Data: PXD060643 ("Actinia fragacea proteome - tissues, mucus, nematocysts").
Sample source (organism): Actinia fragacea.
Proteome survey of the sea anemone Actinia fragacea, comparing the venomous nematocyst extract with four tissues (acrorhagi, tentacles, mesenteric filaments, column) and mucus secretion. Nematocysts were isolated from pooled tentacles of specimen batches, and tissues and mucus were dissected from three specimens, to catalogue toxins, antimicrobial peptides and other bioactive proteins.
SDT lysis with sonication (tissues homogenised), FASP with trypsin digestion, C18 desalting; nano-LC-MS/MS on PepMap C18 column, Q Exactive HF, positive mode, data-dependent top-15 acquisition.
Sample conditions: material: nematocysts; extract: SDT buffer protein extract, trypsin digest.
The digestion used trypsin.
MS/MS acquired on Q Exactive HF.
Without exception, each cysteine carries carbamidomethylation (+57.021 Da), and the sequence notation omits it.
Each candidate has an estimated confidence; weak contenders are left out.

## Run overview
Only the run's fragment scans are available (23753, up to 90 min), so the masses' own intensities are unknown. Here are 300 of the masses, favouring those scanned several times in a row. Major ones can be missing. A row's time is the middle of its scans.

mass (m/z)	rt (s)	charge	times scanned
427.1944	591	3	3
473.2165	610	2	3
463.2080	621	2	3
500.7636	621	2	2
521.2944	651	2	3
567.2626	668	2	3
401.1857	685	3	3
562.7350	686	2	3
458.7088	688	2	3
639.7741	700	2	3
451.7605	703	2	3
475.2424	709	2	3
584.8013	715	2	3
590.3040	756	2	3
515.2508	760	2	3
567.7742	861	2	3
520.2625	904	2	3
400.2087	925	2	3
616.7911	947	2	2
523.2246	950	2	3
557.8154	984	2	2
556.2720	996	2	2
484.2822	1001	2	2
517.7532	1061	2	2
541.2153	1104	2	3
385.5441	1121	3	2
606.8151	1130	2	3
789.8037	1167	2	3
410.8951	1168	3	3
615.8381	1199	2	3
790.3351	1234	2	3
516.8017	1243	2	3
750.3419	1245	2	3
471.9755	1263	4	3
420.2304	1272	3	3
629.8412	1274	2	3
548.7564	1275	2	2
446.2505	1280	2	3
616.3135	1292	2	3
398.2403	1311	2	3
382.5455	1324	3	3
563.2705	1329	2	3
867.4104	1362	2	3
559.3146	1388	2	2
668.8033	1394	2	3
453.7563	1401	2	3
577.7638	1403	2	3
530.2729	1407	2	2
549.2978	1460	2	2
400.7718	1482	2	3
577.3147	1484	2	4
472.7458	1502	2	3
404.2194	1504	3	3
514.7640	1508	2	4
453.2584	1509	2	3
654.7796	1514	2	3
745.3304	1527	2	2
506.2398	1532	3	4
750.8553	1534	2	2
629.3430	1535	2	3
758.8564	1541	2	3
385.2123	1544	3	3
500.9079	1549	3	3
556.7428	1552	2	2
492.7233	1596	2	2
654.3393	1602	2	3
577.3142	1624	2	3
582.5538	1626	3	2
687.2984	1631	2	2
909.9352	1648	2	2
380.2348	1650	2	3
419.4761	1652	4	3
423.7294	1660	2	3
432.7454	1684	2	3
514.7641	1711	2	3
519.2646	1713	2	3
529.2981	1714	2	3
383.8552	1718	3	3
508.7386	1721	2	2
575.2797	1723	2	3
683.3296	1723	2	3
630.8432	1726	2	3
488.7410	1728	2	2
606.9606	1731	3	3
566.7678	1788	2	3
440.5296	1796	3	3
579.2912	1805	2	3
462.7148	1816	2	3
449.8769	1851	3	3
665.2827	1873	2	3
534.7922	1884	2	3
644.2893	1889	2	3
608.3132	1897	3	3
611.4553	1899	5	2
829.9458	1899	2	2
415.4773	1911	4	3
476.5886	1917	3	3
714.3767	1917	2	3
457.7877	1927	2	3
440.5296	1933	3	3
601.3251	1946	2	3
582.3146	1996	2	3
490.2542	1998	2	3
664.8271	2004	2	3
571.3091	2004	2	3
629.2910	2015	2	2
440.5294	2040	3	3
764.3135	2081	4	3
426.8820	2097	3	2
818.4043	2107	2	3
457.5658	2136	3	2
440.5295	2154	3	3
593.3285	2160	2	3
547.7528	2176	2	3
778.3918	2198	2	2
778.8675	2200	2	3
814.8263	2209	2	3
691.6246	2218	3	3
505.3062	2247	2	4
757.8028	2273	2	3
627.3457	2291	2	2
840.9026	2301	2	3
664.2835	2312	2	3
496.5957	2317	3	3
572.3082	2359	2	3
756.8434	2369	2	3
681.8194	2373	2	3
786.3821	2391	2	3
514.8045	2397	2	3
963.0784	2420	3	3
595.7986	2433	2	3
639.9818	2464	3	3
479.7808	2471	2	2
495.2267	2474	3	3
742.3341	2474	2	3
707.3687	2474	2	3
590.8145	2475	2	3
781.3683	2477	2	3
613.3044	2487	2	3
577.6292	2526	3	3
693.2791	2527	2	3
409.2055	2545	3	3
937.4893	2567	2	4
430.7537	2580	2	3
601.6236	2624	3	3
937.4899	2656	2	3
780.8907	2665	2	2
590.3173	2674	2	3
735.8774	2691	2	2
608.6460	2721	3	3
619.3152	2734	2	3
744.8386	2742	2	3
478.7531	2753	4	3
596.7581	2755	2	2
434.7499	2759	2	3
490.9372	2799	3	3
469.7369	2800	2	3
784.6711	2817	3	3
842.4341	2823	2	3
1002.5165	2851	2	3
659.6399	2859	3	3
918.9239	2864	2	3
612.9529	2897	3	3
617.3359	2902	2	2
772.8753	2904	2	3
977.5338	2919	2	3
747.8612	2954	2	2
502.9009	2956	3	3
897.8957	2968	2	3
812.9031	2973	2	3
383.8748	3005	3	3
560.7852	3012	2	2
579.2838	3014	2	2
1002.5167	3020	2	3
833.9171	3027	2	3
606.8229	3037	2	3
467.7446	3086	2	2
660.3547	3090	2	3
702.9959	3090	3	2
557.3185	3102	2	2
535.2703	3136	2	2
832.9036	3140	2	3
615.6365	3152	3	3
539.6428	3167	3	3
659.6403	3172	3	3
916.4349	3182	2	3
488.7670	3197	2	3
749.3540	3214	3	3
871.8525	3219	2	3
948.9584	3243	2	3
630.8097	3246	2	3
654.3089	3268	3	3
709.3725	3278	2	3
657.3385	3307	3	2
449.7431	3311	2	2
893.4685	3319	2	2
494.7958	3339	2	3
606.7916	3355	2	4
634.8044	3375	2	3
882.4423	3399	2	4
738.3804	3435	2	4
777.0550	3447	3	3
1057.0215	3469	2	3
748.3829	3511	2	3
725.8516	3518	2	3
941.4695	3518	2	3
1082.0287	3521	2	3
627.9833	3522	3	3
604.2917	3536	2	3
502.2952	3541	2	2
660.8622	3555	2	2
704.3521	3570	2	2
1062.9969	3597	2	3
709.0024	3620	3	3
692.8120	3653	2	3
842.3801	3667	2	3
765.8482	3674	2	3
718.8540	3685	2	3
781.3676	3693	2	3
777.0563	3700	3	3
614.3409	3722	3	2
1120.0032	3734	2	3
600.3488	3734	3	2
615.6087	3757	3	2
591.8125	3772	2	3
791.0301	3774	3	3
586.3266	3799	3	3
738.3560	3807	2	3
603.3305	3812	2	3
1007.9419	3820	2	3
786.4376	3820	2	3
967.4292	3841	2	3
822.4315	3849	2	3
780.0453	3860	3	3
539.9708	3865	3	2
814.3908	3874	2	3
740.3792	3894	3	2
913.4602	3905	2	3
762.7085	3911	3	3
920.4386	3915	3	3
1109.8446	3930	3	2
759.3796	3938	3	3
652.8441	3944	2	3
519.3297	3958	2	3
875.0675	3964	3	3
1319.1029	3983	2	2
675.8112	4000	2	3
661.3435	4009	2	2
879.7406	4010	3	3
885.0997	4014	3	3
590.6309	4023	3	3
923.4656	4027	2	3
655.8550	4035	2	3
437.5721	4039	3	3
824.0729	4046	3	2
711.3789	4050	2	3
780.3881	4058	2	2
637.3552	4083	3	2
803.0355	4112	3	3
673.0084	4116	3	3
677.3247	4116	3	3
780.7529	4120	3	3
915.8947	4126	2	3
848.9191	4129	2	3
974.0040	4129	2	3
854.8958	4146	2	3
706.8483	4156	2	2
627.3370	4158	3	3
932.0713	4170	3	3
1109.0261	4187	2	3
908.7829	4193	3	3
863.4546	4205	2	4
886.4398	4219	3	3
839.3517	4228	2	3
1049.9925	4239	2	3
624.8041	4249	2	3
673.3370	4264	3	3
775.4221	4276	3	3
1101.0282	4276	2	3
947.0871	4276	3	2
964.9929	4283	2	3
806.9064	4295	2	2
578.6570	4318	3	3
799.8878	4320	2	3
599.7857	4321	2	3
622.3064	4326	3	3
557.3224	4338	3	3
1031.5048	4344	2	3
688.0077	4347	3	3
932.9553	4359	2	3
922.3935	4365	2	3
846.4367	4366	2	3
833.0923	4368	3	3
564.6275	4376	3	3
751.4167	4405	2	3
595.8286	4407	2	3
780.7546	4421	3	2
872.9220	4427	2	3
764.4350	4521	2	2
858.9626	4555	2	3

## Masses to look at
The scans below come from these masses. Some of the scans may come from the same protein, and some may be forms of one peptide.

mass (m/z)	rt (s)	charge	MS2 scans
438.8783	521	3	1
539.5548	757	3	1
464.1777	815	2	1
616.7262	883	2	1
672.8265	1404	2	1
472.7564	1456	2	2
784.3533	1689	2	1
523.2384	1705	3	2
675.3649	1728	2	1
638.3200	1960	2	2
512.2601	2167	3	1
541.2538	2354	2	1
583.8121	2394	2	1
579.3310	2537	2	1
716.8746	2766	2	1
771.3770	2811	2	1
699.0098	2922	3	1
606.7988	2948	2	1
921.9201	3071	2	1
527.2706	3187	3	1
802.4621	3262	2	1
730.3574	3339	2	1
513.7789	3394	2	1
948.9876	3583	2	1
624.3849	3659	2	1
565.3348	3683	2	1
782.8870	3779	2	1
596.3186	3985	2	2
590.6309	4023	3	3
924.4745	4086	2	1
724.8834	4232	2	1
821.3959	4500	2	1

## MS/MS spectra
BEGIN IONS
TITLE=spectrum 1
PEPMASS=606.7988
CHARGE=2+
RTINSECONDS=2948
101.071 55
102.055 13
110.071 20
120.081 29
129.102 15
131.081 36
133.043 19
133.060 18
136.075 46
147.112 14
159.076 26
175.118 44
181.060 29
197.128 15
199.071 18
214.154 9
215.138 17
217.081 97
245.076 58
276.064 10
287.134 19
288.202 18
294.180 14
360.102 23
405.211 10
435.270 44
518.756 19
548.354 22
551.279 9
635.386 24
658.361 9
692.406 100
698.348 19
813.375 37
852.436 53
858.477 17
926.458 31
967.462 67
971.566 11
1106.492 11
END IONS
Interpreted peaks: 101.071: imm(Q), 813.375: y6, 131.081: a2, 926.458: y7, 120.081: imm(F), 159.076: b2, 287.134: b3, 518.756: y8-H2O^2, 698.348: y5, 129.102: y1-H2O, 294.180: y2, 147.112: y1, 102.055: imm(E), 405.211: y3-NH3, 551.279: y4
Peptide call: SAQIDFEQFK
Probability correct: 0.99

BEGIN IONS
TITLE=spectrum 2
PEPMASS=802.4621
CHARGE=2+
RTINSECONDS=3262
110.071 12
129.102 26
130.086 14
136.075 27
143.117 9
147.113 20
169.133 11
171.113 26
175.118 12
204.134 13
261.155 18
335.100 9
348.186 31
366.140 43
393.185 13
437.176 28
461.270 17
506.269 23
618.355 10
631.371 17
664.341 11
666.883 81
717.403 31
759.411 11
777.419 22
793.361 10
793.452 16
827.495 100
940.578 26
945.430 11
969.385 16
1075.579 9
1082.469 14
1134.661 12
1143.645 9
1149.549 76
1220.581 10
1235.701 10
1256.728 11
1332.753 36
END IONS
Interpreted peaks: 827.495: y9, 666.883: y14^2, 1332.753: y14, 348.186: y4, 717.403: y15^2, 129.102: y1-H2O, 940.578: y10, 171.113: b2, 506.269: int. PTGHL, 777.419: b8, 147.113: y1, 261.155: y3, 631.371: y7, 461.270: y5, 793.452: parent-H2O^2, 130.086: y1-NH3, 393.185: int. PTGH, 204.134: y2, 110.071: imm(H), 1134.661: y12, 664.341: b7, 1256.728: b13, 759.411: b8-H2O, 618.355: y13^2, 1235.701: y13, 143.117: a2, 1143.645: b12
Peptide call: GLTPTGHLPVGLLSGGK
Probability correct: 0.99

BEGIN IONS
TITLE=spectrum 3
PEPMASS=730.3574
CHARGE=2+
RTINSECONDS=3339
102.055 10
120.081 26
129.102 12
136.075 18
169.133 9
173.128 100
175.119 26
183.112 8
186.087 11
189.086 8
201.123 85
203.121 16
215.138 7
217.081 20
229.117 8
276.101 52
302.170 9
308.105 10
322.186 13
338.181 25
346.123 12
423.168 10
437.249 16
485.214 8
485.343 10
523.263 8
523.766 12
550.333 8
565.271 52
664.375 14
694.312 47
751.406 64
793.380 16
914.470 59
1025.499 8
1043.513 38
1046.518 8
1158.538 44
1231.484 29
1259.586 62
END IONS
Interpreted peaks: 173.128: a2, 201.123: b2, 751.406: y6, 1259.586: y10, 914.470: y7, 1158.538: y9, 1043.513: y8, 175.119: y1, 338.181: y2, 217.081: int. TD, 136.075: imm(Y), 437.249: y3, 664.375: y5, 346.123: int. TDE, 102.055: imm(E), 302.170: b3, 183.112: b2-H2O, 189.086: int. TD-CO, 1025.499: y8-H2O, 550.333: y4, 215.138: int. LT
Peptide call: SLTDEYSNLVYR
Probability correct: 0.99

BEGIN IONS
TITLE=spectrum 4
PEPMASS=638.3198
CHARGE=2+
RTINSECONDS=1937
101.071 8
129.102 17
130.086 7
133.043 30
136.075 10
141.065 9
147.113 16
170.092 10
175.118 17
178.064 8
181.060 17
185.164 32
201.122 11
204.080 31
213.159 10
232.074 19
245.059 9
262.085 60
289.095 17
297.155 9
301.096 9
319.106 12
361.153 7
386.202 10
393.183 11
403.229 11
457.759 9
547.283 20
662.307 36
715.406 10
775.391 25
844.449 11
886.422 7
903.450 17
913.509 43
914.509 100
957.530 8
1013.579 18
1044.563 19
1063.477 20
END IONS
Interpreted peaks: 204.080: a2, 133.043: a1, 1044.563: y9, 232.074: b2, 129.102: y1-H2O, 147.113: y1, 319.106: b3, 844.449: y7, 403.229: y3, 715.406: y6, 386.202: y3-NH3, 301.096: b3-H2O, 957.530: y8, 101.071: imm(Q), 130.086: y1-NH3
Peptide call: CASLEQAIQQK
Probability correct: 0.99

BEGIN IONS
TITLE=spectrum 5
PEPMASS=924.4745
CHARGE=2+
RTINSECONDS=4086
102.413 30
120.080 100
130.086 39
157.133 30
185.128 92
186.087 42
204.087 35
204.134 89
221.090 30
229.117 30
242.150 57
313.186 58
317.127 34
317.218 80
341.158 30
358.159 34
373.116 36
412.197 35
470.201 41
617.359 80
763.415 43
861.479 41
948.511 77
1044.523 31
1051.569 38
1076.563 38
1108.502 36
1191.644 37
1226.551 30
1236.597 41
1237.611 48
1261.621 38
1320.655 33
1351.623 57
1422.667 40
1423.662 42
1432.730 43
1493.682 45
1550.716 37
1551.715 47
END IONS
Interpreted peaks: 185.128: b2, 204.134: y2, 317.218: y3, 617.359: y6, 948.511: y9, 313.186: int. AIGA, 1351.623: y12, 242.150: int. AIG, 1237.611: y11 iso1, 1551.715: y15 iso1, 1493.682: y14, 1423.662: y13 iso1, 1236.597: y11, 861.479: y8, 1422.667: y13, 130.086: y1-NH3, 1076.563: y10, 1550.716: y15, 157.133: a2
Peptide call: LAIGAADCQSLMSNVLGK
Probability correct: 0.99

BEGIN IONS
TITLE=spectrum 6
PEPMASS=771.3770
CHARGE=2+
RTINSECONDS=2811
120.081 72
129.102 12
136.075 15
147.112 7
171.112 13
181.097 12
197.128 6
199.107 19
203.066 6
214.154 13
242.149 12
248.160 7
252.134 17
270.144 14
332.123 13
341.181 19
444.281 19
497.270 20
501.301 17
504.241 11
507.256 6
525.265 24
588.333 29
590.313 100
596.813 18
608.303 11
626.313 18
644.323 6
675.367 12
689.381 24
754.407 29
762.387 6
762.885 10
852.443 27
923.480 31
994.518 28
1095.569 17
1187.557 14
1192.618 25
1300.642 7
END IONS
Interpreted peaks: 590.313: y6, 120.081: imm(F), 923.480: y9, 994.518: y10, 852.443: y8, 1192.618: y12, 689.381: y7, 199.107: int. PT, 341.181: int. PTAA, 596.813: y12^2, 252.134: int. PTA-H2O, 1095.569: y11, 136.075: imm(Y), 270.144: int. PTA, 171.112: int. PT-CO, 332.123: b3-H2O, 129.102: y1-H2O, 181.097: int. PT-H2O, 504.241: int. PTAAY, 248.160: y2, 147.112: y1, 203.066: b2, 197.128: int. VP
Peptide call: DSFPTAAYVPASSTK
Probability correct: 0.99

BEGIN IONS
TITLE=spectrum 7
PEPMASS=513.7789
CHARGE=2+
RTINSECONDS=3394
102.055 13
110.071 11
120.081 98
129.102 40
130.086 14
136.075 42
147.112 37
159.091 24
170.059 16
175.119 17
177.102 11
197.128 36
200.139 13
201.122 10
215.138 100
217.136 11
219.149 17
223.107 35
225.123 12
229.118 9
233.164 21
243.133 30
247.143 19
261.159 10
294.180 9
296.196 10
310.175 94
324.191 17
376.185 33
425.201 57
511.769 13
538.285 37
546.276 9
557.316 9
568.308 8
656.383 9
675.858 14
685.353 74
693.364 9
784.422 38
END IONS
Interpreted peaks: 215.138: a2, 120.081: imm(F), 310.175: y2, 685.353: y5, 425.201: y3, 136.075: imm(Y), 129.102: y1-H2O, 784.422: y6, 538.285: y4, 147.112: y1, 376.185: int. FID, 243.133: b2, 233.164: int. FI-CO, 247.143: int. VF, 219.149: int. VF-CO, 324.191: b3-H2O, 130.086: y1-NH3, 102.055: a1, 225.123: b2-H2O, 261.159: int. FI, 201.122: int. ID-CO, 229.118: int. ID
Peptide call: ELVFIDYK
Probability correct: 0.99

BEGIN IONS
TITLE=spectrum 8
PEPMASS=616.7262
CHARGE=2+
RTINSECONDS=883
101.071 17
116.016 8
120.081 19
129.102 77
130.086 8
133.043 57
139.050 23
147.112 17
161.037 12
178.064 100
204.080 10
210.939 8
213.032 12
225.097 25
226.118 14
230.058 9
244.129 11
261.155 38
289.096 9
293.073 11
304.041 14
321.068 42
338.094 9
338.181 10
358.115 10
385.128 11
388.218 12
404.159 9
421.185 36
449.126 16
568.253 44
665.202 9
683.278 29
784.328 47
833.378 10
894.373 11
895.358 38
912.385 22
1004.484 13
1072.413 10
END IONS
Interpreted peaks: 129.102: y1-H2O, 133.043: a1, 784.328: y6, 568.253: y4, 321.068: b2, 895.358: y7-NH3, 261.155: y2, 421.185: y3, 683.278: y5, 912.385: y7, 120.081: imm(F), 147.112: y1, 101.071: imm(Q), 449.126: b3, 894.373: y7-H2O, 244.129: y2-NH3, 293.073: a2, 1072.413: y8, 404.159: y3-NH3, 665.202: b5, 289.096: int. CQ, 130.086: y1-NH3
Peptide call: CCQTDFCNK
Probability correct: 0.75

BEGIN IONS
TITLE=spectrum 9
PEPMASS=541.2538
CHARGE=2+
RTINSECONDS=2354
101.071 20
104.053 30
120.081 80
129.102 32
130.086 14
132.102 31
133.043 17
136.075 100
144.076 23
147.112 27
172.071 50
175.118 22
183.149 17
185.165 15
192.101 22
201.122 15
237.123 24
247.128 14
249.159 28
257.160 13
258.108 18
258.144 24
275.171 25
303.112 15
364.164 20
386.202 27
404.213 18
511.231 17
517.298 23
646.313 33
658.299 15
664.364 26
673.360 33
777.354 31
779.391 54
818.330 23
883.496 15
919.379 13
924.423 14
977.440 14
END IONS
Interpreted peaks: 120.081: imm(F), 779.391: y6, 172.071: b2, 129.102: y1-H2O, 104.053: imm(M), 147.112: y1, 386.202: y3-H2O, 664.364: y5, 275.171: y2, 258.144: y2-NH3, 517.298: y4, 144.076: a2, 101.071: imm(Q), 404.213: y3, 258.108: int. EQ, 303.112: b3, 130.086: y1-NH3, 257.160: y2-H2O
Peptide call: NGMDFIEQK
Probability correct: 0.99
Apparently also in the isolation window: YTCFFCGK [z=2] - 364.164: y3, 511.231: y4, 658.299: y5, 818.330: y6, 919.379: y7

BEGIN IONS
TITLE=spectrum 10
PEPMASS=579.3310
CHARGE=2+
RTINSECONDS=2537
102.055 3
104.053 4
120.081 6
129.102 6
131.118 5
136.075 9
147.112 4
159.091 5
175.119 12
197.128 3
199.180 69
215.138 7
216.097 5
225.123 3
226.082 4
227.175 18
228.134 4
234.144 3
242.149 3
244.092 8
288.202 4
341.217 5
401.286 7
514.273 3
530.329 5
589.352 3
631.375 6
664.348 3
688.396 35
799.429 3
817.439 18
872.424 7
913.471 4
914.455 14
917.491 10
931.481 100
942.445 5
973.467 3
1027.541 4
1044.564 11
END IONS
Interpreted peaks: 931.481: y8, 199.180: a2, 688.396: y6, 817.439: y7, 227.175: b2, 914.455: y8-NH3, 175.119: y1, 1044.564: y9, 244.092: int. NE, 401.286: y3, 631.375: y5, 530.329: y4, 216.097: int. NE-CO, 341.217: b3, 228.134: int. IN, 288.202: y2, 913.471: y8-H2O, 226.082: int. NE-H2O, 1027.541: y9-NH3, 514.273: y9-NH3^2, 102.055: imm(E), 799.429: y7-H2O
Peptide call: IINEGTELLR
Probability correct: 0.99

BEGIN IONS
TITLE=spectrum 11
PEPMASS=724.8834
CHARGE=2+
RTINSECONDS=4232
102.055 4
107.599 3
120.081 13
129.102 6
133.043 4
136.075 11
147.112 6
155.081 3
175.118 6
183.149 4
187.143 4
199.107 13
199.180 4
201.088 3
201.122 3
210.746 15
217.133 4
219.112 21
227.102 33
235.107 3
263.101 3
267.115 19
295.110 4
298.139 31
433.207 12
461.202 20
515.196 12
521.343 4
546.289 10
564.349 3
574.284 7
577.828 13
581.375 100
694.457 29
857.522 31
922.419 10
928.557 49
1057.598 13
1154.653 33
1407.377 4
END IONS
Interpreted peaks: 581.375: y5, 928.557: y8, 1154.653: y10, 227.102: int. PE, 857.522: y7, 298.139: int. PEA, 694.457: y6, 461.202: int. PEAY, 267.115: a2, 577.828: y10^2, 1057.598: y9, 199.107: int. PE-CO, 136.075: imm(Y), 574.284: int. PEAYL, 175.118: y1, 295.110: b2, 102.055: imm(E), 564.349: y5-NH3, 201.088: int. EA, 235.107: int. AY
Peptide call: YMPEAYLPPVLR
Probability correct: 0.99

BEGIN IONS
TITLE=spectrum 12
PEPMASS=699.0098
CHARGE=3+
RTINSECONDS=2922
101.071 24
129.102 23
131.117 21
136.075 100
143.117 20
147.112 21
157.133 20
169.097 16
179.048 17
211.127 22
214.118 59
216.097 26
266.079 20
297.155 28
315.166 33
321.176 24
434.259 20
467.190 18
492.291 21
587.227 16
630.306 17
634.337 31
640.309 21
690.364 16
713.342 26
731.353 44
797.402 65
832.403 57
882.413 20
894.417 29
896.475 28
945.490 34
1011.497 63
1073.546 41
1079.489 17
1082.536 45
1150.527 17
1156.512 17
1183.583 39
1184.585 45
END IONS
Interpreted peaks: 136.075: imm(Y), 832.403: y7, 1184.585: y11-NH3, 731.353: b7, 1073.546: y10, 1183.583: y11-H2O, 945.490: y8, 894.417: b8, 713.342: b7-H2O, 101.071: imm(Q), 129.102: y1-H2O, 147.112: y1, 1079.489: b10, 630.306: b6, 1150.527: b11, 169.097: b2-NH3
Peptide call: KGSDELTYQGALDEDNLVK
Probability correct: 0.90

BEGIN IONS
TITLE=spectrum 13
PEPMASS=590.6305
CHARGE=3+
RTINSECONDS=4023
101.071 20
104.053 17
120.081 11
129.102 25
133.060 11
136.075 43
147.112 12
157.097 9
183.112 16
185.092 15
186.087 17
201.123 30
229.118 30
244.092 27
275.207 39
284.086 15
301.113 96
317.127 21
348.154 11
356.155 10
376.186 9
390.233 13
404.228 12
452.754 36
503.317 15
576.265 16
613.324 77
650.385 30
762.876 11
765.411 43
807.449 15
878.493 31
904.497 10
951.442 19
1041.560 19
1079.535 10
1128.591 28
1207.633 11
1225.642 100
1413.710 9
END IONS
Interpreted peaks: 1225.642: y10, 301.113: int. DQG, 613.324: y10^2, 765.411: y6, 136.075: imm(Y), 275.207: y2, 878.493: y7, 229.118: b2, 650.385: y5, 201.123: a2, 1128.591: y9, 244.092: int. DQ, 129.102: y1-H2O, 317.127: int. QGM, 101.071: imm(Q), 1041.560: y8, 104.053: imm(M), 186.087: int. QG, 576.265: int. PSYLD, 185.092: int. PS, 503.317: y4, 390.233: y3, 147.112: y1, 348.154: int. PSY, 762.876: y13-NH3^2, 120.081: imm(F), 1207.633: y10-H2O, 157.097: int. PS-CO, 1413.710: y12, 376.186: int. LDF
Peptide call: IDQGMPSYLDFLDKK
Probability correct: 0.99

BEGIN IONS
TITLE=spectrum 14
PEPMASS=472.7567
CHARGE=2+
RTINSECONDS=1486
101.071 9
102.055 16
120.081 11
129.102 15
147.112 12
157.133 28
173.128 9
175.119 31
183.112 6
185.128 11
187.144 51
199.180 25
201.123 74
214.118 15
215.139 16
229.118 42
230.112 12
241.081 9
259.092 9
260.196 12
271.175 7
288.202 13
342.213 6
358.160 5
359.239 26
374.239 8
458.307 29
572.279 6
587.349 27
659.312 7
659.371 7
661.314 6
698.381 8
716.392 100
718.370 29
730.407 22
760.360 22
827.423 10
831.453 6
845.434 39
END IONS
Interpreted peaks: 716.392: y6, 201.123: a2, 229.118: b2, 845.434: y7, 175.119: y1, 458.307: y4, 157.133: int. AL-CO, 587.349: y5, 359.239: y3, 102.055: imm(E), 288.202: y2, 185.128: int. AL, 827.423: y7-H2O, 241.081: int. EE-H2O, 259.092: int. EE, 698.381: y6-H2O, 271.175: y2-NH3, 342.213: y3-NH3, 358.160: b3
Peptide call: VEEEVALR
Probability correct: 0.99

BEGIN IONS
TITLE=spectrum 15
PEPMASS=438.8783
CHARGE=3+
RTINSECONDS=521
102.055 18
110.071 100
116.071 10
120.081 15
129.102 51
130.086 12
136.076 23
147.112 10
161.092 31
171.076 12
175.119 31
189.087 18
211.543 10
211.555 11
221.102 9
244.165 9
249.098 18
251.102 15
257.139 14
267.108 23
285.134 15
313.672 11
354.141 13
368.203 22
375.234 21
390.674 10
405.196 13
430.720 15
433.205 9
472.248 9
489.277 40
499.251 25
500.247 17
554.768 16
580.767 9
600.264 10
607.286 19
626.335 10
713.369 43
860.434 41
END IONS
Interpreted peaks: 110.071: imm(H), 713.369: y6, 860.434: y7, 489.277: y4, 175.119: y1, 161.092: a2, 499.251: y8^2, 267.108: int. EH, 375.234: y3, 607.286: y10^2, 249.098: int. EH-H2O, 189.087: b2, 102.055: imm(E), 554.768: y9-H2O^2, 285.134: int. HF, 120.081: imm(F), 430.720: y7^2, 257.139: int. HF-CO, 354.141: int. SEH, 405.196: y10^3, 171.076: b2-H2O, 313.672: y5^2, 626.335: y5, 472.248: y4-NH3, 433.205: parent-NH3^3
Peptide call: TSEHFSHNTVR
Probability correct: 0.99

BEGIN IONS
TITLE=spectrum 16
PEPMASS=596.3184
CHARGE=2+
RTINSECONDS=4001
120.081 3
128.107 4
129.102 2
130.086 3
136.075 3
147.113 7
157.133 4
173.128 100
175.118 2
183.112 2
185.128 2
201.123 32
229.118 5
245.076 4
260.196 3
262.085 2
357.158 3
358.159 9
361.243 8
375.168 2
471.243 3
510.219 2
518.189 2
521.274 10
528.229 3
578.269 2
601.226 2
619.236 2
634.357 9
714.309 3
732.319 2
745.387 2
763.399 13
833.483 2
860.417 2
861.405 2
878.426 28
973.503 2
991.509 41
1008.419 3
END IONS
Interpreted peaks: 173.128: a2, 991.509: y8, 201.123: b2, 878.426: y7, 763.399: y6, 521.274: y4, 634.357: y5, 358.159: int. LDE, 229.118: int. LD, 120.081: imm(F), 745.387: y6-H2O, 183.112: b2-H2O, 175.118: y1, 973.503: y8-H2O, 860.417: y7-H2O, 861.405: y7-NH3
Peptide call: LSLDELQAFR
Probability correct: 0.90

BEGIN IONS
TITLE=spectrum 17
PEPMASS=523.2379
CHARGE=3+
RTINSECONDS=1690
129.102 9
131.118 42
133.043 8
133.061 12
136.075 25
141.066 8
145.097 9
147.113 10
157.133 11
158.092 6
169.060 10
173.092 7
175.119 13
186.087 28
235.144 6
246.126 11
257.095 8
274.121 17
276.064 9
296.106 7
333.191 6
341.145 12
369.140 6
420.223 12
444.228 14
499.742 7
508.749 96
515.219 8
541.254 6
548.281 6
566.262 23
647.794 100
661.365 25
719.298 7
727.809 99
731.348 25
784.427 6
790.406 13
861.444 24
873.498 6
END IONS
Interpreted peaks: 647.794: y10^2, 727.809: y11^2, 508.749: y8^2, 731.348: y6, 136.075: imm(Y), 566.262: y9^2, 274.121: b2, 444.228: y7^2, 175.119: y1, 246.126: a2, 133.043: imm(C(cam)), 499.742: y8-H2O^2, 719.298: y11-NH3^2, 158.092: y1-NH3
Peptide call: LCYDERPGECIR
Probability correct: 0.99
Apparently also in the isolation window: ANAELQSWK [z=2] - 147.113: y1, 186.087: b2, 333.191: y2, 420.223: y3, 548.281: y4, 661.365: y5, 790.406: y6, 861.444: y7

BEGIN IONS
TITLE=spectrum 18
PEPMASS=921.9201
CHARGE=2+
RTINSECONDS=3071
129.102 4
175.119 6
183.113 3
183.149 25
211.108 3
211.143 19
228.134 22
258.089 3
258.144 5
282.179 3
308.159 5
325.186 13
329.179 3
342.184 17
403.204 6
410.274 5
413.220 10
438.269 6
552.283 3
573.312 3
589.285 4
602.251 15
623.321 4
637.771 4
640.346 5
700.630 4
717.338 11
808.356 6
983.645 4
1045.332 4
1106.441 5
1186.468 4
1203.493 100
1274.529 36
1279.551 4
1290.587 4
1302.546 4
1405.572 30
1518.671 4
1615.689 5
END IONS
Interpreted peaks: 1203.493: y10, 1274.529: y11, 1405.572: y12, 183.149: int. PI-CO, 228.134: b2, 211.143: int. PI, 342.184: int. PIM, 602.251: y10^2, 325.186: b3, 717.338: y6, 413.220: int. PIMA, 175.119: y1, 403.204: y4, 438.269: b4, 808.356: y14^2, 410.274: a4, 1106.441: y9, 640.346: b6, 1615.689: y14, 308.159: b3-NH3, 623.321: b6-NH3, 1186.468: y10-NH3, 589.285: y5, 637.771: y11^2, 258.089: int. PC, 211.108: b2-NH3, 552.283: b5-NH3
Peptide call: LNPIMAPCNDQWGNGR
Probability correct: 0.99

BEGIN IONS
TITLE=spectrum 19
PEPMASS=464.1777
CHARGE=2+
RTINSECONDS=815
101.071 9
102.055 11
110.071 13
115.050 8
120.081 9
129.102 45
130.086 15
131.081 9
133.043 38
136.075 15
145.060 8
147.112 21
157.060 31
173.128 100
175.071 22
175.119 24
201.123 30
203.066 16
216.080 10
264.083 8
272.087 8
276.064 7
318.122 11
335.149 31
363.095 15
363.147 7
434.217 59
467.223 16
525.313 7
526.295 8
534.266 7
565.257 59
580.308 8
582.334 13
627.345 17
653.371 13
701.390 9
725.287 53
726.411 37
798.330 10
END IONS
Interpreted peaks: 565.257: y4, 434.217: y3, 725.287: y5, 133.043: imm(C(cam)), 335.149: y2, 175.119: y1, 175.071: a2, 203.066: b2, 363.095: b3, 318.122: y2-NH3, 363.147: y5^2
Peptide call: SDCMVCR
Probability correct: 0.99

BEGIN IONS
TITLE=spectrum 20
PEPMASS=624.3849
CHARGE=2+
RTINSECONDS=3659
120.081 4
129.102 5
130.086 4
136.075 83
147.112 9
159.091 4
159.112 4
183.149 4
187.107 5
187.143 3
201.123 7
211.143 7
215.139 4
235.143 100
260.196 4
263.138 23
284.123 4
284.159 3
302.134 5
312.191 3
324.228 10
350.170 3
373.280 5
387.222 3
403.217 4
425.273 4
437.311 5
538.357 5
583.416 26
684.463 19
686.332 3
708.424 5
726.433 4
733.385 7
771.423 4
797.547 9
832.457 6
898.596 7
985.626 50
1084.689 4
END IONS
Interpreted peaks: 235.143: a2, 136.075: imm(Y), 985.626: y9, 583.416: y5, 263.138: b2, 684.463: y6, 324.228: int. PLL, 147.112: y1, 797.547: y7, 211.143: int. PL, 898.596: y8, 187.107: int. VS, 129.102: y1-H2O, 373.280: y3, 437.311: int. PLLI, 183.149: int. PL-CO, 260.196: y2, 159.112: int. VS-CO, 130.086: y1-NH3, 215.139: int. TI, 425.273: int. ITPL, 403.217: int. STIT, 1084.689: y10, 350.170: b3, 312.191: int. ITP, 187.143: int. TI-CO
Peptide call: YVSTITPLLIK
Probability correct: 0.99

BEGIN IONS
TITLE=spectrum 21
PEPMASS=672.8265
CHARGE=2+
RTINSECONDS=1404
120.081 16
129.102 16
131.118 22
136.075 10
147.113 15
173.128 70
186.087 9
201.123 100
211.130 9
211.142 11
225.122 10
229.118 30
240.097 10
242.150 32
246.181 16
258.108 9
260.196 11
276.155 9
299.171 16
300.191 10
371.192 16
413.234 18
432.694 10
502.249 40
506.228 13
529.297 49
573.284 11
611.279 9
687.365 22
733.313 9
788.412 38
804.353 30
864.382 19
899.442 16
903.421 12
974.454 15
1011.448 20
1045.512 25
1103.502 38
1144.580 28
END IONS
Interpreted peaks: 502.249: y4, 1103.502: y10, 242.150: b2, 804.353: y7, 371.192: b3, 129.102: y1-H2O, 147.113: y1, 974.454: y9, 903.421: y8, 573.284: y5, 225.122: b2-NH3, 733.313: y6, 276.155: y2
Peptide call: LQEAVACAPEEK
Probability correct: 0.99

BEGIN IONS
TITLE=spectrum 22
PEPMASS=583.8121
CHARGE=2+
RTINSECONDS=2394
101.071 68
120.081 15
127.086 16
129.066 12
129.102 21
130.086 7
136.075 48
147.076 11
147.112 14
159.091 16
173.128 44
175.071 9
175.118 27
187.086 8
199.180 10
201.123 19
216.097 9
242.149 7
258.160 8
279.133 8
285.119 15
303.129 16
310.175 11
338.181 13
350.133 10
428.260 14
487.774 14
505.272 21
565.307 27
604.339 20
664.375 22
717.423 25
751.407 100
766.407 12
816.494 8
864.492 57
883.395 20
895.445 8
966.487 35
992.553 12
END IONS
Interpreted peaks: 751.407: y6, 101.071: imm(Q), 864.492: y7, 136.075: imm(Y), 173.128: int. LS-CO, 565.307: y4, 175.118: y1, 664.375: y5, 201.123: int. LS, 303.129: b3, 285.119: b3-H2O, 487.774: y8-H2O^2, 338.181: y2, 992.553: y8, 147.076: a2, 216.097: int. SQ, 175.071: b2, 242.149: int. QL
Peptide call: SSQLSVNLYR
Probability correct: 0.99

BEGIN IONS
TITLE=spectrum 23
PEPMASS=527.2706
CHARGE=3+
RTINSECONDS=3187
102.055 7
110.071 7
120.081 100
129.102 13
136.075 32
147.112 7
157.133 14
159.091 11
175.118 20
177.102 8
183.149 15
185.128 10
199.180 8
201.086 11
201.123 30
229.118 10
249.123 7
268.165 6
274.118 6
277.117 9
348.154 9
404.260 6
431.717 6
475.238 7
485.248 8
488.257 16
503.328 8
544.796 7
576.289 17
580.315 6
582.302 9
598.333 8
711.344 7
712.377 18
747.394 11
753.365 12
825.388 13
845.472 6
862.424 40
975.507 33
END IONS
Interpreted peaks: 120.081: imm(F), 862.424: y7, 975.507: y8, 201.123: int. VT, 175.118: y1, 488.257: y8^2, 157.133: int. AI-CO, 747.394: y6, 201.086: int. EA, 185.128: int. AI, 229.118: int. ID, 348.154: int. FEA, 277.117: int. FE, 503.328: y4, 102.055: imm(E), 544.796: y9^2, 249.123: int. FE-CO, 274.118: b3-H2O, 580.315: y10^2, 431.717: y7^2, 404.260: y3
Peptide call: SGFEAIIDDEVTKR
Probability correct: 0.99

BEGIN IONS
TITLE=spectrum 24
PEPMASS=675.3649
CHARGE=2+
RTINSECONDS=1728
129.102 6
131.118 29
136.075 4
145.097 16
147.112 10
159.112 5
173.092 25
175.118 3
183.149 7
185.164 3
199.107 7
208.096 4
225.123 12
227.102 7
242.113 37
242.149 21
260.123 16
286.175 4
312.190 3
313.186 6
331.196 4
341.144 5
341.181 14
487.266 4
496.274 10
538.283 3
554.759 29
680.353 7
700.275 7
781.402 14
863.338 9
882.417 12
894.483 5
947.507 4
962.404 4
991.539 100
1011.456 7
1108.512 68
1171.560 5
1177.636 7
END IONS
Interpreted peaks: 991.539: y9, 242.113: b3-H2O, 173.092: b2, 260.123: b3, 145.097: a2, 781.402: y7, 341.181: b4-H2O, 496.274: y9^2, 1177.636: y11, 680.353: y6, 894.483: y8, 487.266: y9-H2O^2, 175.118: y1, 312.190: int. PLT
Peptide call: TASVPLTTTTTTR
Probability correct: 0.99

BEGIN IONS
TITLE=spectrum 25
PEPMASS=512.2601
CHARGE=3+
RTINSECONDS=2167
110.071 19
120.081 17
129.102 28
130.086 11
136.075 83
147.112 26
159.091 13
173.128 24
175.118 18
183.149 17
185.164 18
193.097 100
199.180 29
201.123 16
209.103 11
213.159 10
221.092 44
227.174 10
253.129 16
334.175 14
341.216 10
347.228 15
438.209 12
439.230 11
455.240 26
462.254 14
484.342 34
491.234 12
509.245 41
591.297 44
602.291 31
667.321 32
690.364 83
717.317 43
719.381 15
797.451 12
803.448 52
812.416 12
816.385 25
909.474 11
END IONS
Interpreted peaks: 136.075: imm(Y), 591.297: y10-NH3^2, 717.317: y5, 509.245: b5, 602.291: y4, 816.385: y6, 110.071: imm(H), 185.164: int. LV-CO, 175.118: y1, 719.381: b7, 438.209: b4, 491.234: b5-H2O, 209.103: b2, 439.230: y3, 213.159: int. LV
Peptide call: HAQTAPLVDYYTR
Probability correct: 0.99

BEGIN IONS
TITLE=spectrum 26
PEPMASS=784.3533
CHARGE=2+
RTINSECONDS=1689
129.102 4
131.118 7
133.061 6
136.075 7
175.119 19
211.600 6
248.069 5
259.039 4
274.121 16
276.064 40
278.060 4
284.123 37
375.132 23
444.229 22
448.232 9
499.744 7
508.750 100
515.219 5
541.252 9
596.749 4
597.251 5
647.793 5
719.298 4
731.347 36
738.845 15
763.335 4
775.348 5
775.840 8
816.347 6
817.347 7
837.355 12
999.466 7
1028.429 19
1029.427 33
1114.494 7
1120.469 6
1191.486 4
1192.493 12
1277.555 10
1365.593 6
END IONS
Same neutral mass as scan 17, in a different charge state and at about the same time. The peaks in common include that scan's b2, y1, y6, y7^2, y8^2 and y10^2.
Interpreted peaks: 508.750: y8^2, 284.123: int. PGE, 731.347: y6, 444.229: y7^2, 175.119: y1, 274.121: b2, 837.355: b6, 1277.555: y10-NH3, 448.232: y3, 775.840: parent-NH3^2, 499.744: y8-H2O^2, 136.075: imm(Y), 999.466: y8-NH3, 1114.494: y9-NH3, 1120.469: b9, 775.348: parent-H2O^2, 647.793: y10^2, 719.298: y11-NH3^2
Peptide call: LCYDERPGECIR
Probability correct: 0.99
Apparently also in the isolation window: DCVYPDGMSPCHK [z=2] - 276.064: b2, 375.132: b3, 541.252: y4, 816.347: y7, 1028.429: y9, 1191.486: y10

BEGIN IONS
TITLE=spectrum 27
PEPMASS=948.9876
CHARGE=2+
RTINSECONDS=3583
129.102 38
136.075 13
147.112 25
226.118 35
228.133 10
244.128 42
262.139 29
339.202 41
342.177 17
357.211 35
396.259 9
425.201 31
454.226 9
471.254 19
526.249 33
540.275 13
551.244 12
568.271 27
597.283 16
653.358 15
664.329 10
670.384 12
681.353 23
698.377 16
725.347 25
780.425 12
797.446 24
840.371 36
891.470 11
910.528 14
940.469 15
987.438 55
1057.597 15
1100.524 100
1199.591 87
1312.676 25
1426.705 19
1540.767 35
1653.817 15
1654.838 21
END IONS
Interpreted peaks: 1100.524: y9, 1199.591: y10, 987.438: y8, 244.128: b2, 339.202: b3-H2O, 129.102: y1-H2O, 840.371: y7, 357.211: b3, 226.118: b2-H2O, 1540.767: y13, 526.249: y4, 425.201: y3, 262.139: y2, 568.271: b5-NH3, 725.347: y6, 1312.676: y11, 147.112: y1, 797.446: b7, 681.353: b6-NH3, 1426.705: y12, 471.254: b4, 342.177: int. LNN, 597.283: y5, 698.377: b6, 940.469: parent-NH3^2, 1057.597: b9, 910.528: b8, 136.075: imm(Y), 780.425: b7-NH3, 670.384: a6, 891.470: y15^2, 228.133: int. LN, 454.226: b4-NH3
Peptide call: DKLNNLVLFDQATYDK
Probability correct: 0.99

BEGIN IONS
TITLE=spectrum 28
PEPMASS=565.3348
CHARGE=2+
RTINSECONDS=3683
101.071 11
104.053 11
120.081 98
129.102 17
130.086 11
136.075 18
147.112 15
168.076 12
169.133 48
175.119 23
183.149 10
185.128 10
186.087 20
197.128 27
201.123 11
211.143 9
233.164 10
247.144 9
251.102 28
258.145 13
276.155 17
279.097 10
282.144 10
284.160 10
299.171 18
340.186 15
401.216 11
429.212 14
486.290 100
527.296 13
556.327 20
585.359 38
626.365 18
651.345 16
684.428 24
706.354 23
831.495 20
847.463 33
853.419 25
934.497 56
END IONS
Interpreted peaks: 486.290: y4, 120.081: imm(F), 169.133: int. VP-CO, 585.359: y5, 197.128: int. VP, 684.428: y6, 186.087: b2, 831.495: y7, 556.327: parent-H2O^2, 299.171: b3, 626.365: b6-H2O, 276.155: y2, 129.102: y1-H2O, 147.112: y1, 340.186: int. PLE, 429.212: b4-NH3, 258.145: y2-H2O, 527.296: b5-H2O, 168.076: b2-H2O, 101.071: a1, 130.086: y1-NH3, 282.144: b3-NH3, 183.149: int. PL-CO, 211.143: int. PL, 247.144: int. FV
Peptide call: QGLFVVPLEK
Probability correct: 0.99

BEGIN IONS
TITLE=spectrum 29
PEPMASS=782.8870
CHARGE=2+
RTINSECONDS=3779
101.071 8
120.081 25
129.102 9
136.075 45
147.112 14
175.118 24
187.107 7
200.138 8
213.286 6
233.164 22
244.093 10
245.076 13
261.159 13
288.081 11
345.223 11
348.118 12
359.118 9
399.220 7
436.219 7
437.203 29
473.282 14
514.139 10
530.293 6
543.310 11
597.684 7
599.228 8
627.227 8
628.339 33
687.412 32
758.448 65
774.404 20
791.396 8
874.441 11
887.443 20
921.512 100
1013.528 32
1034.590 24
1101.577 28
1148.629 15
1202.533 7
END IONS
Interpreted peaks: 921.512: y8, 758.448: y7, 136.075: imm(Y), 687.412: y6, 175.118: y1, 1034.590: y9, 1148.629: y10, 473.282: y4, 245.076: int. DE, 288.081: b3, 345.223: y3, 244.093: int. EN, 514.139: b5-NH3, 359.118: int. DEN, 627.227: b6-NH3, 101.071: imm(Q), 1202.533: b11-H2O
Peptide call: GDDENLYATIQGLR
Probability correct: 0.99

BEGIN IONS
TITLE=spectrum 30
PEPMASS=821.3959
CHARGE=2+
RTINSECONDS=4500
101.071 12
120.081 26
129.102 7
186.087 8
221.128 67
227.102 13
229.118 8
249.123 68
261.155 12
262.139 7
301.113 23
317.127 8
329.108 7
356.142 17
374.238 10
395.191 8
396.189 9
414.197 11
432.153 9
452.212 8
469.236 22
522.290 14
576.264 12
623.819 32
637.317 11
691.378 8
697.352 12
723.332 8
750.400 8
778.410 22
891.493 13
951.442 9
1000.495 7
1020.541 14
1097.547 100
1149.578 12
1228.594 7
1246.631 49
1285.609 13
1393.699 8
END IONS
Against scan 13, the neutral mass is about 128.09 Da lighter. The peaks in common include that scan's b2. Moved by the same mass: scan 13's y3 to 262.139 (y2 here), y5 to 522.290 (y4 here), y6 to 637.317 (y5 here), y7 to 750.400 (y6 here), y9 to 1000.495 (y8 here).
Interpreted peaks: 1097.547: y9, 120.081: imm(F), 301.113: int. DQG, 522.290: y4, 1285.609: y11, 101.071: imm(Q), 576.264: int. PSYLD, 637.317: y5, 414.197: b4, 396.189: b4-H2O, 432.153: int. DQGM, 317.127: int. QGM, 750.400: y6, 723.332: int. PSYLDF, 229.118: b2, 1228.594: y10, 1000.495: y8, 129.102: y1-H2O, 262.139: y2
Peptide call: IDQGMPSYLDFLDK
Probability correct: 0.99

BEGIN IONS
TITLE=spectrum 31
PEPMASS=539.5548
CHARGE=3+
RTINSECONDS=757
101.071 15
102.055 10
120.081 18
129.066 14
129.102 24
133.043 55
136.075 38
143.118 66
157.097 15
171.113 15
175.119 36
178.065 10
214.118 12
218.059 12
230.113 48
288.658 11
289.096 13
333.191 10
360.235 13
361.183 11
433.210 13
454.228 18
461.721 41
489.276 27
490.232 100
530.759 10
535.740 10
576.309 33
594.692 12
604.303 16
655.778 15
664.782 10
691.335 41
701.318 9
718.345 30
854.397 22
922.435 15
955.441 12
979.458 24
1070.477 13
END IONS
Interpreted peaks: 133.043: imm(C(cam)), 691.335: y6, 136.075: imm(Y), 175.119: y1, 576.309: y5, 489.276: y4, 854.397: y7, 101.071: a2, 655.778: y11-H2O^2, 129.066: b2, 360.235: y3, 1070.477: y9, 289.096: b3, 955.441: y8, 288.658: y5^2, 664.782: y11^2, 535.740: y9^2, 102.055: imm(E)
Peptide call: AGCEEDTYDSEGKR
Probability correct: 0.99
Apparently also in the isolation window: VGGFNDKADR [z=2] - 157.097: b2, 214.118: b3, 361.183: b4, 604.303: y5, 718.345: b7, 922.435: y8, 979.458: y9

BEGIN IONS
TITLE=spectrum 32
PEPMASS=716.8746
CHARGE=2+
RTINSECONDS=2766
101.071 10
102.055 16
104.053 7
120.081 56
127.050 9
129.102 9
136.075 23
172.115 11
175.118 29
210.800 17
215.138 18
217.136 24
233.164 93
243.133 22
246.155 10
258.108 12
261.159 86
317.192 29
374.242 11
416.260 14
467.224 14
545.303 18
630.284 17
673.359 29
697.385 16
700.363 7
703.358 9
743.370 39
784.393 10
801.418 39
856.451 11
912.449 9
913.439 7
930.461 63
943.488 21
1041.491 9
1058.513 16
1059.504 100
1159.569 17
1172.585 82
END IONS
Interpreted peaks: 1059.504: y9, 233.164: a2, 261.159: b2, 1172.585: y10, 930.461: y8, 120.081: imm(F), 801.418: y7, 175.118: y1, 317.192: y3, 673.359: y6, 243.133: int. LE, 215.138: int. LE-CO, 545.303: y5, 102.055: imm(E), 416.260: y4, 258.108: int. EQ, 374.242: b3, 784.393: y7-NH3, 246.155: y2, 101.071: imm(Q), 1041.491: y9-H2O, 912.449: y8-H2O, 913.439: y8-NH3
Peptide call: FLLEEQQEVAAR
Probability correct: 0.99

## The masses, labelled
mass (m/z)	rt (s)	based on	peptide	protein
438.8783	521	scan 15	TSEHFSHNTVR	Serine/threonine-protein phosphatase (A0A6P8ID42)
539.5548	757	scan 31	AGCEEDTYDSEGKR	Gelsolin, cytoplasmic-like (A0A6P8HEW3)
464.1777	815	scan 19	SDCMVCR	Uncharacterized protein LOC116287301 (A0A6P8H2K3)
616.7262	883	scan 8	CCQTDFCNK (uncertain)	-
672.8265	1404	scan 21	LQEAVACAPEEK	Phosphoinositide phospholipase C (A0A6P8HYY3)
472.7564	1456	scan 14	VEEEVALR	Serine/threonine-protein phosphatase (A0A6P8ID42)
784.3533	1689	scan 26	LCYDERPGECIR	Uncharacterized protein LOC116287301 (A0A6P8H2K3)
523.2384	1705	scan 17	LCYDERPGECIR	Uncharacterized protein LOC116287301 (A0A6P8H2K3)
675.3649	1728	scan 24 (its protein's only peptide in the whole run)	TASVPLTTTTTTR	Phosphatidylinositol-4,5-bisphosphate 4-phosphatase (A0A6P8IWH7) (rests on one peptide)
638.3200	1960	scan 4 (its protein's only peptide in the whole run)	CASLEQAIQQK	Transforming acidic coiled-coil-containing protein 3-like (A0A6P8HD01) (rests on one peptide)
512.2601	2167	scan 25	HAQTAPLVDYYTR	Adenylate kinase (A0A6P8IJK9)
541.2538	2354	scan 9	NGMDFIEQK	Gelsolin, cytoplasmic-like (A0A6P8HEW3)
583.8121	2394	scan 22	SSQLSVNLYR	Gelsolin, cytoplasmic-like (A0A6P8HEW3)
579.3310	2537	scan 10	IINEGTELLR	Serine/threonine-protein phosphatase (A0A6P8ID42)
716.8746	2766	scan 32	FLLEEQQEVAAR	Phosphoinositide phospholipase C (A0A6P8HYY3)
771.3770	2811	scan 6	DSFPTAAYVPASSTK	Thioredoxin domain-containing protein 16-like (A0A6P8IN64)
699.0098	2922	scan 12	KGSDELTYQGALDEDNLVK	Thioredoxin domain-containing protein 16-like (A0A6P8IN64)
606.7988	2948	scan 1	SAQIDFEQFK	Phosphoinositide phospholipase C (A0A6P8HYY3)
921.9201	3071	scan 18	LNPIMAPCNDQWGNGR	Ferritin (A0A6P8HU65)
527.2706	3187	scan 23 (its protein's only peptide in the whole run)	SGFEAIIDDEVTKR	Glycerol-3-phosphate acyltransferase 3-like (A0A6P8J3R9) (rests on one peptide)
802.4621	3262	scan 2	GLTPTGHLPVGLLSGGK	Serine/threonine-protein phosphatase (A0A6P8ID42)
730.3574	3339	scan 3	SLTDEYSNLVYR	Uncharacterized protein LOC116308708 (A0A6P8J4S0)
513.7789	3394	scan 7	ELVFIDYK	tRNA wybutosine-synthesizing protein 5-like (A0A6P8IL35)
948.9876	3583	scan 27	DKLNNLVLFDQATYDK	40S ribosomal protein S25 (A0A6P8INN0)
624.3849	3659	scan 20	YVSTITPLLIK	tRNA wybutosine-synthesizing protein 5-like (A0A6P8IL35)
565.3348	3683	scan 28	QGLFVVPLEK	Uncharacterized protein LOC116308708 (A0A6P8J4S0)
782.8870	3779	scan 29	GDDENLYATIQGLR	Phosphoinositide phospholipase C (A0A6P8HYY3)
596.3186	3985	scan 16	LSLDELQAFR	Lysine-specific demethylase rbr-2 (A0A6P8IX13)
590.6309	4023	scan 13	IDQGMPSYLDFLDKK	Protein CutA homolog (A0A6P8I2X6)
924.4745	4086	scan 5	LAIGAADCQSLMSNVLGK	Alpha-mannosidase (A0A6P8HGV7)
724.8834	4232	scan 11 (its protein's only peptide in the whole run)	YMPEAYLPPVLR	CSC1-like protein 2 isoform X1 (A0A6P8I6N7) (rests on one peptide)
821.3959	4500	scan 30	IDQGMPSYLDFLDK	Protein CutA homolog (A0A6P8I2X6)

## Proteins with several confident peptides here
- Scans 1, 21, 29 and 32: 4 peptides of Phosphoinositide phospholipase C (LOC116296605, A0A6P8HYY3, Actinia tenebrosa). These scans cover residues 213-222, 256-267, 922-933 and 1207-1220 of its 1298 residues.
- Scans 2, 10, 14 and 15: 4 peptides of Serine/threonine-protein phosphatase (LOC116299393, A0A6P8ID42, Actinia tenebrosa). These scans cover residues 53-70, 241-251 and 422-438 of its 481 residues.
- Scans 3 and 28: 2 peptides of Uncharacterized protein LOC116308708 (LOC116308708, A0A6P8J4S0, Actinia tenebrosa). These scans cover residues 1703-1712 and 2351-2362 of its 4984 residues.
- Scans 6 and 12: 2 peptides of Thioredoxin domain-containing protein 16-like (LOC116302616, A0A6P8IN64, Actinia tenebrosa). These scans cover residues 321-335 and 656-674 of its 996 residues.
- Scans 7 and 20: 2 peptides of tRNA wybutosine-synthesizing protein 5-like (LOC116302340, A0A6P8IL35, Actinia tenebrosa). These scans cover residues 66-76 and 198-205 of its 436 residues.
- Scans 9, 22 and 31: 3 peptides of Gelsolin, cytoplasmic-like (LOC116290617, A0A6P8HEW3, Actinia tenebrosa). These scans cover residues 242-251, 308-316 and 503-516 of its 828 residues.
- Scans 13 and 30: 2 peptides of Protein CutA homolog (LOC116297729, A0A6P8I2X6, Actinia tenebrosa). These scans cover residues 118-132 of its 139 residues.
- Scans 17, 19 and 26: 2 peptides of Uncharacterized protein LOC116287301 (LOC116287301, A0A6P8H2K3, Actinia tenebrosa). These scans cover residues 95-106 and 172-178 of its 220 residues.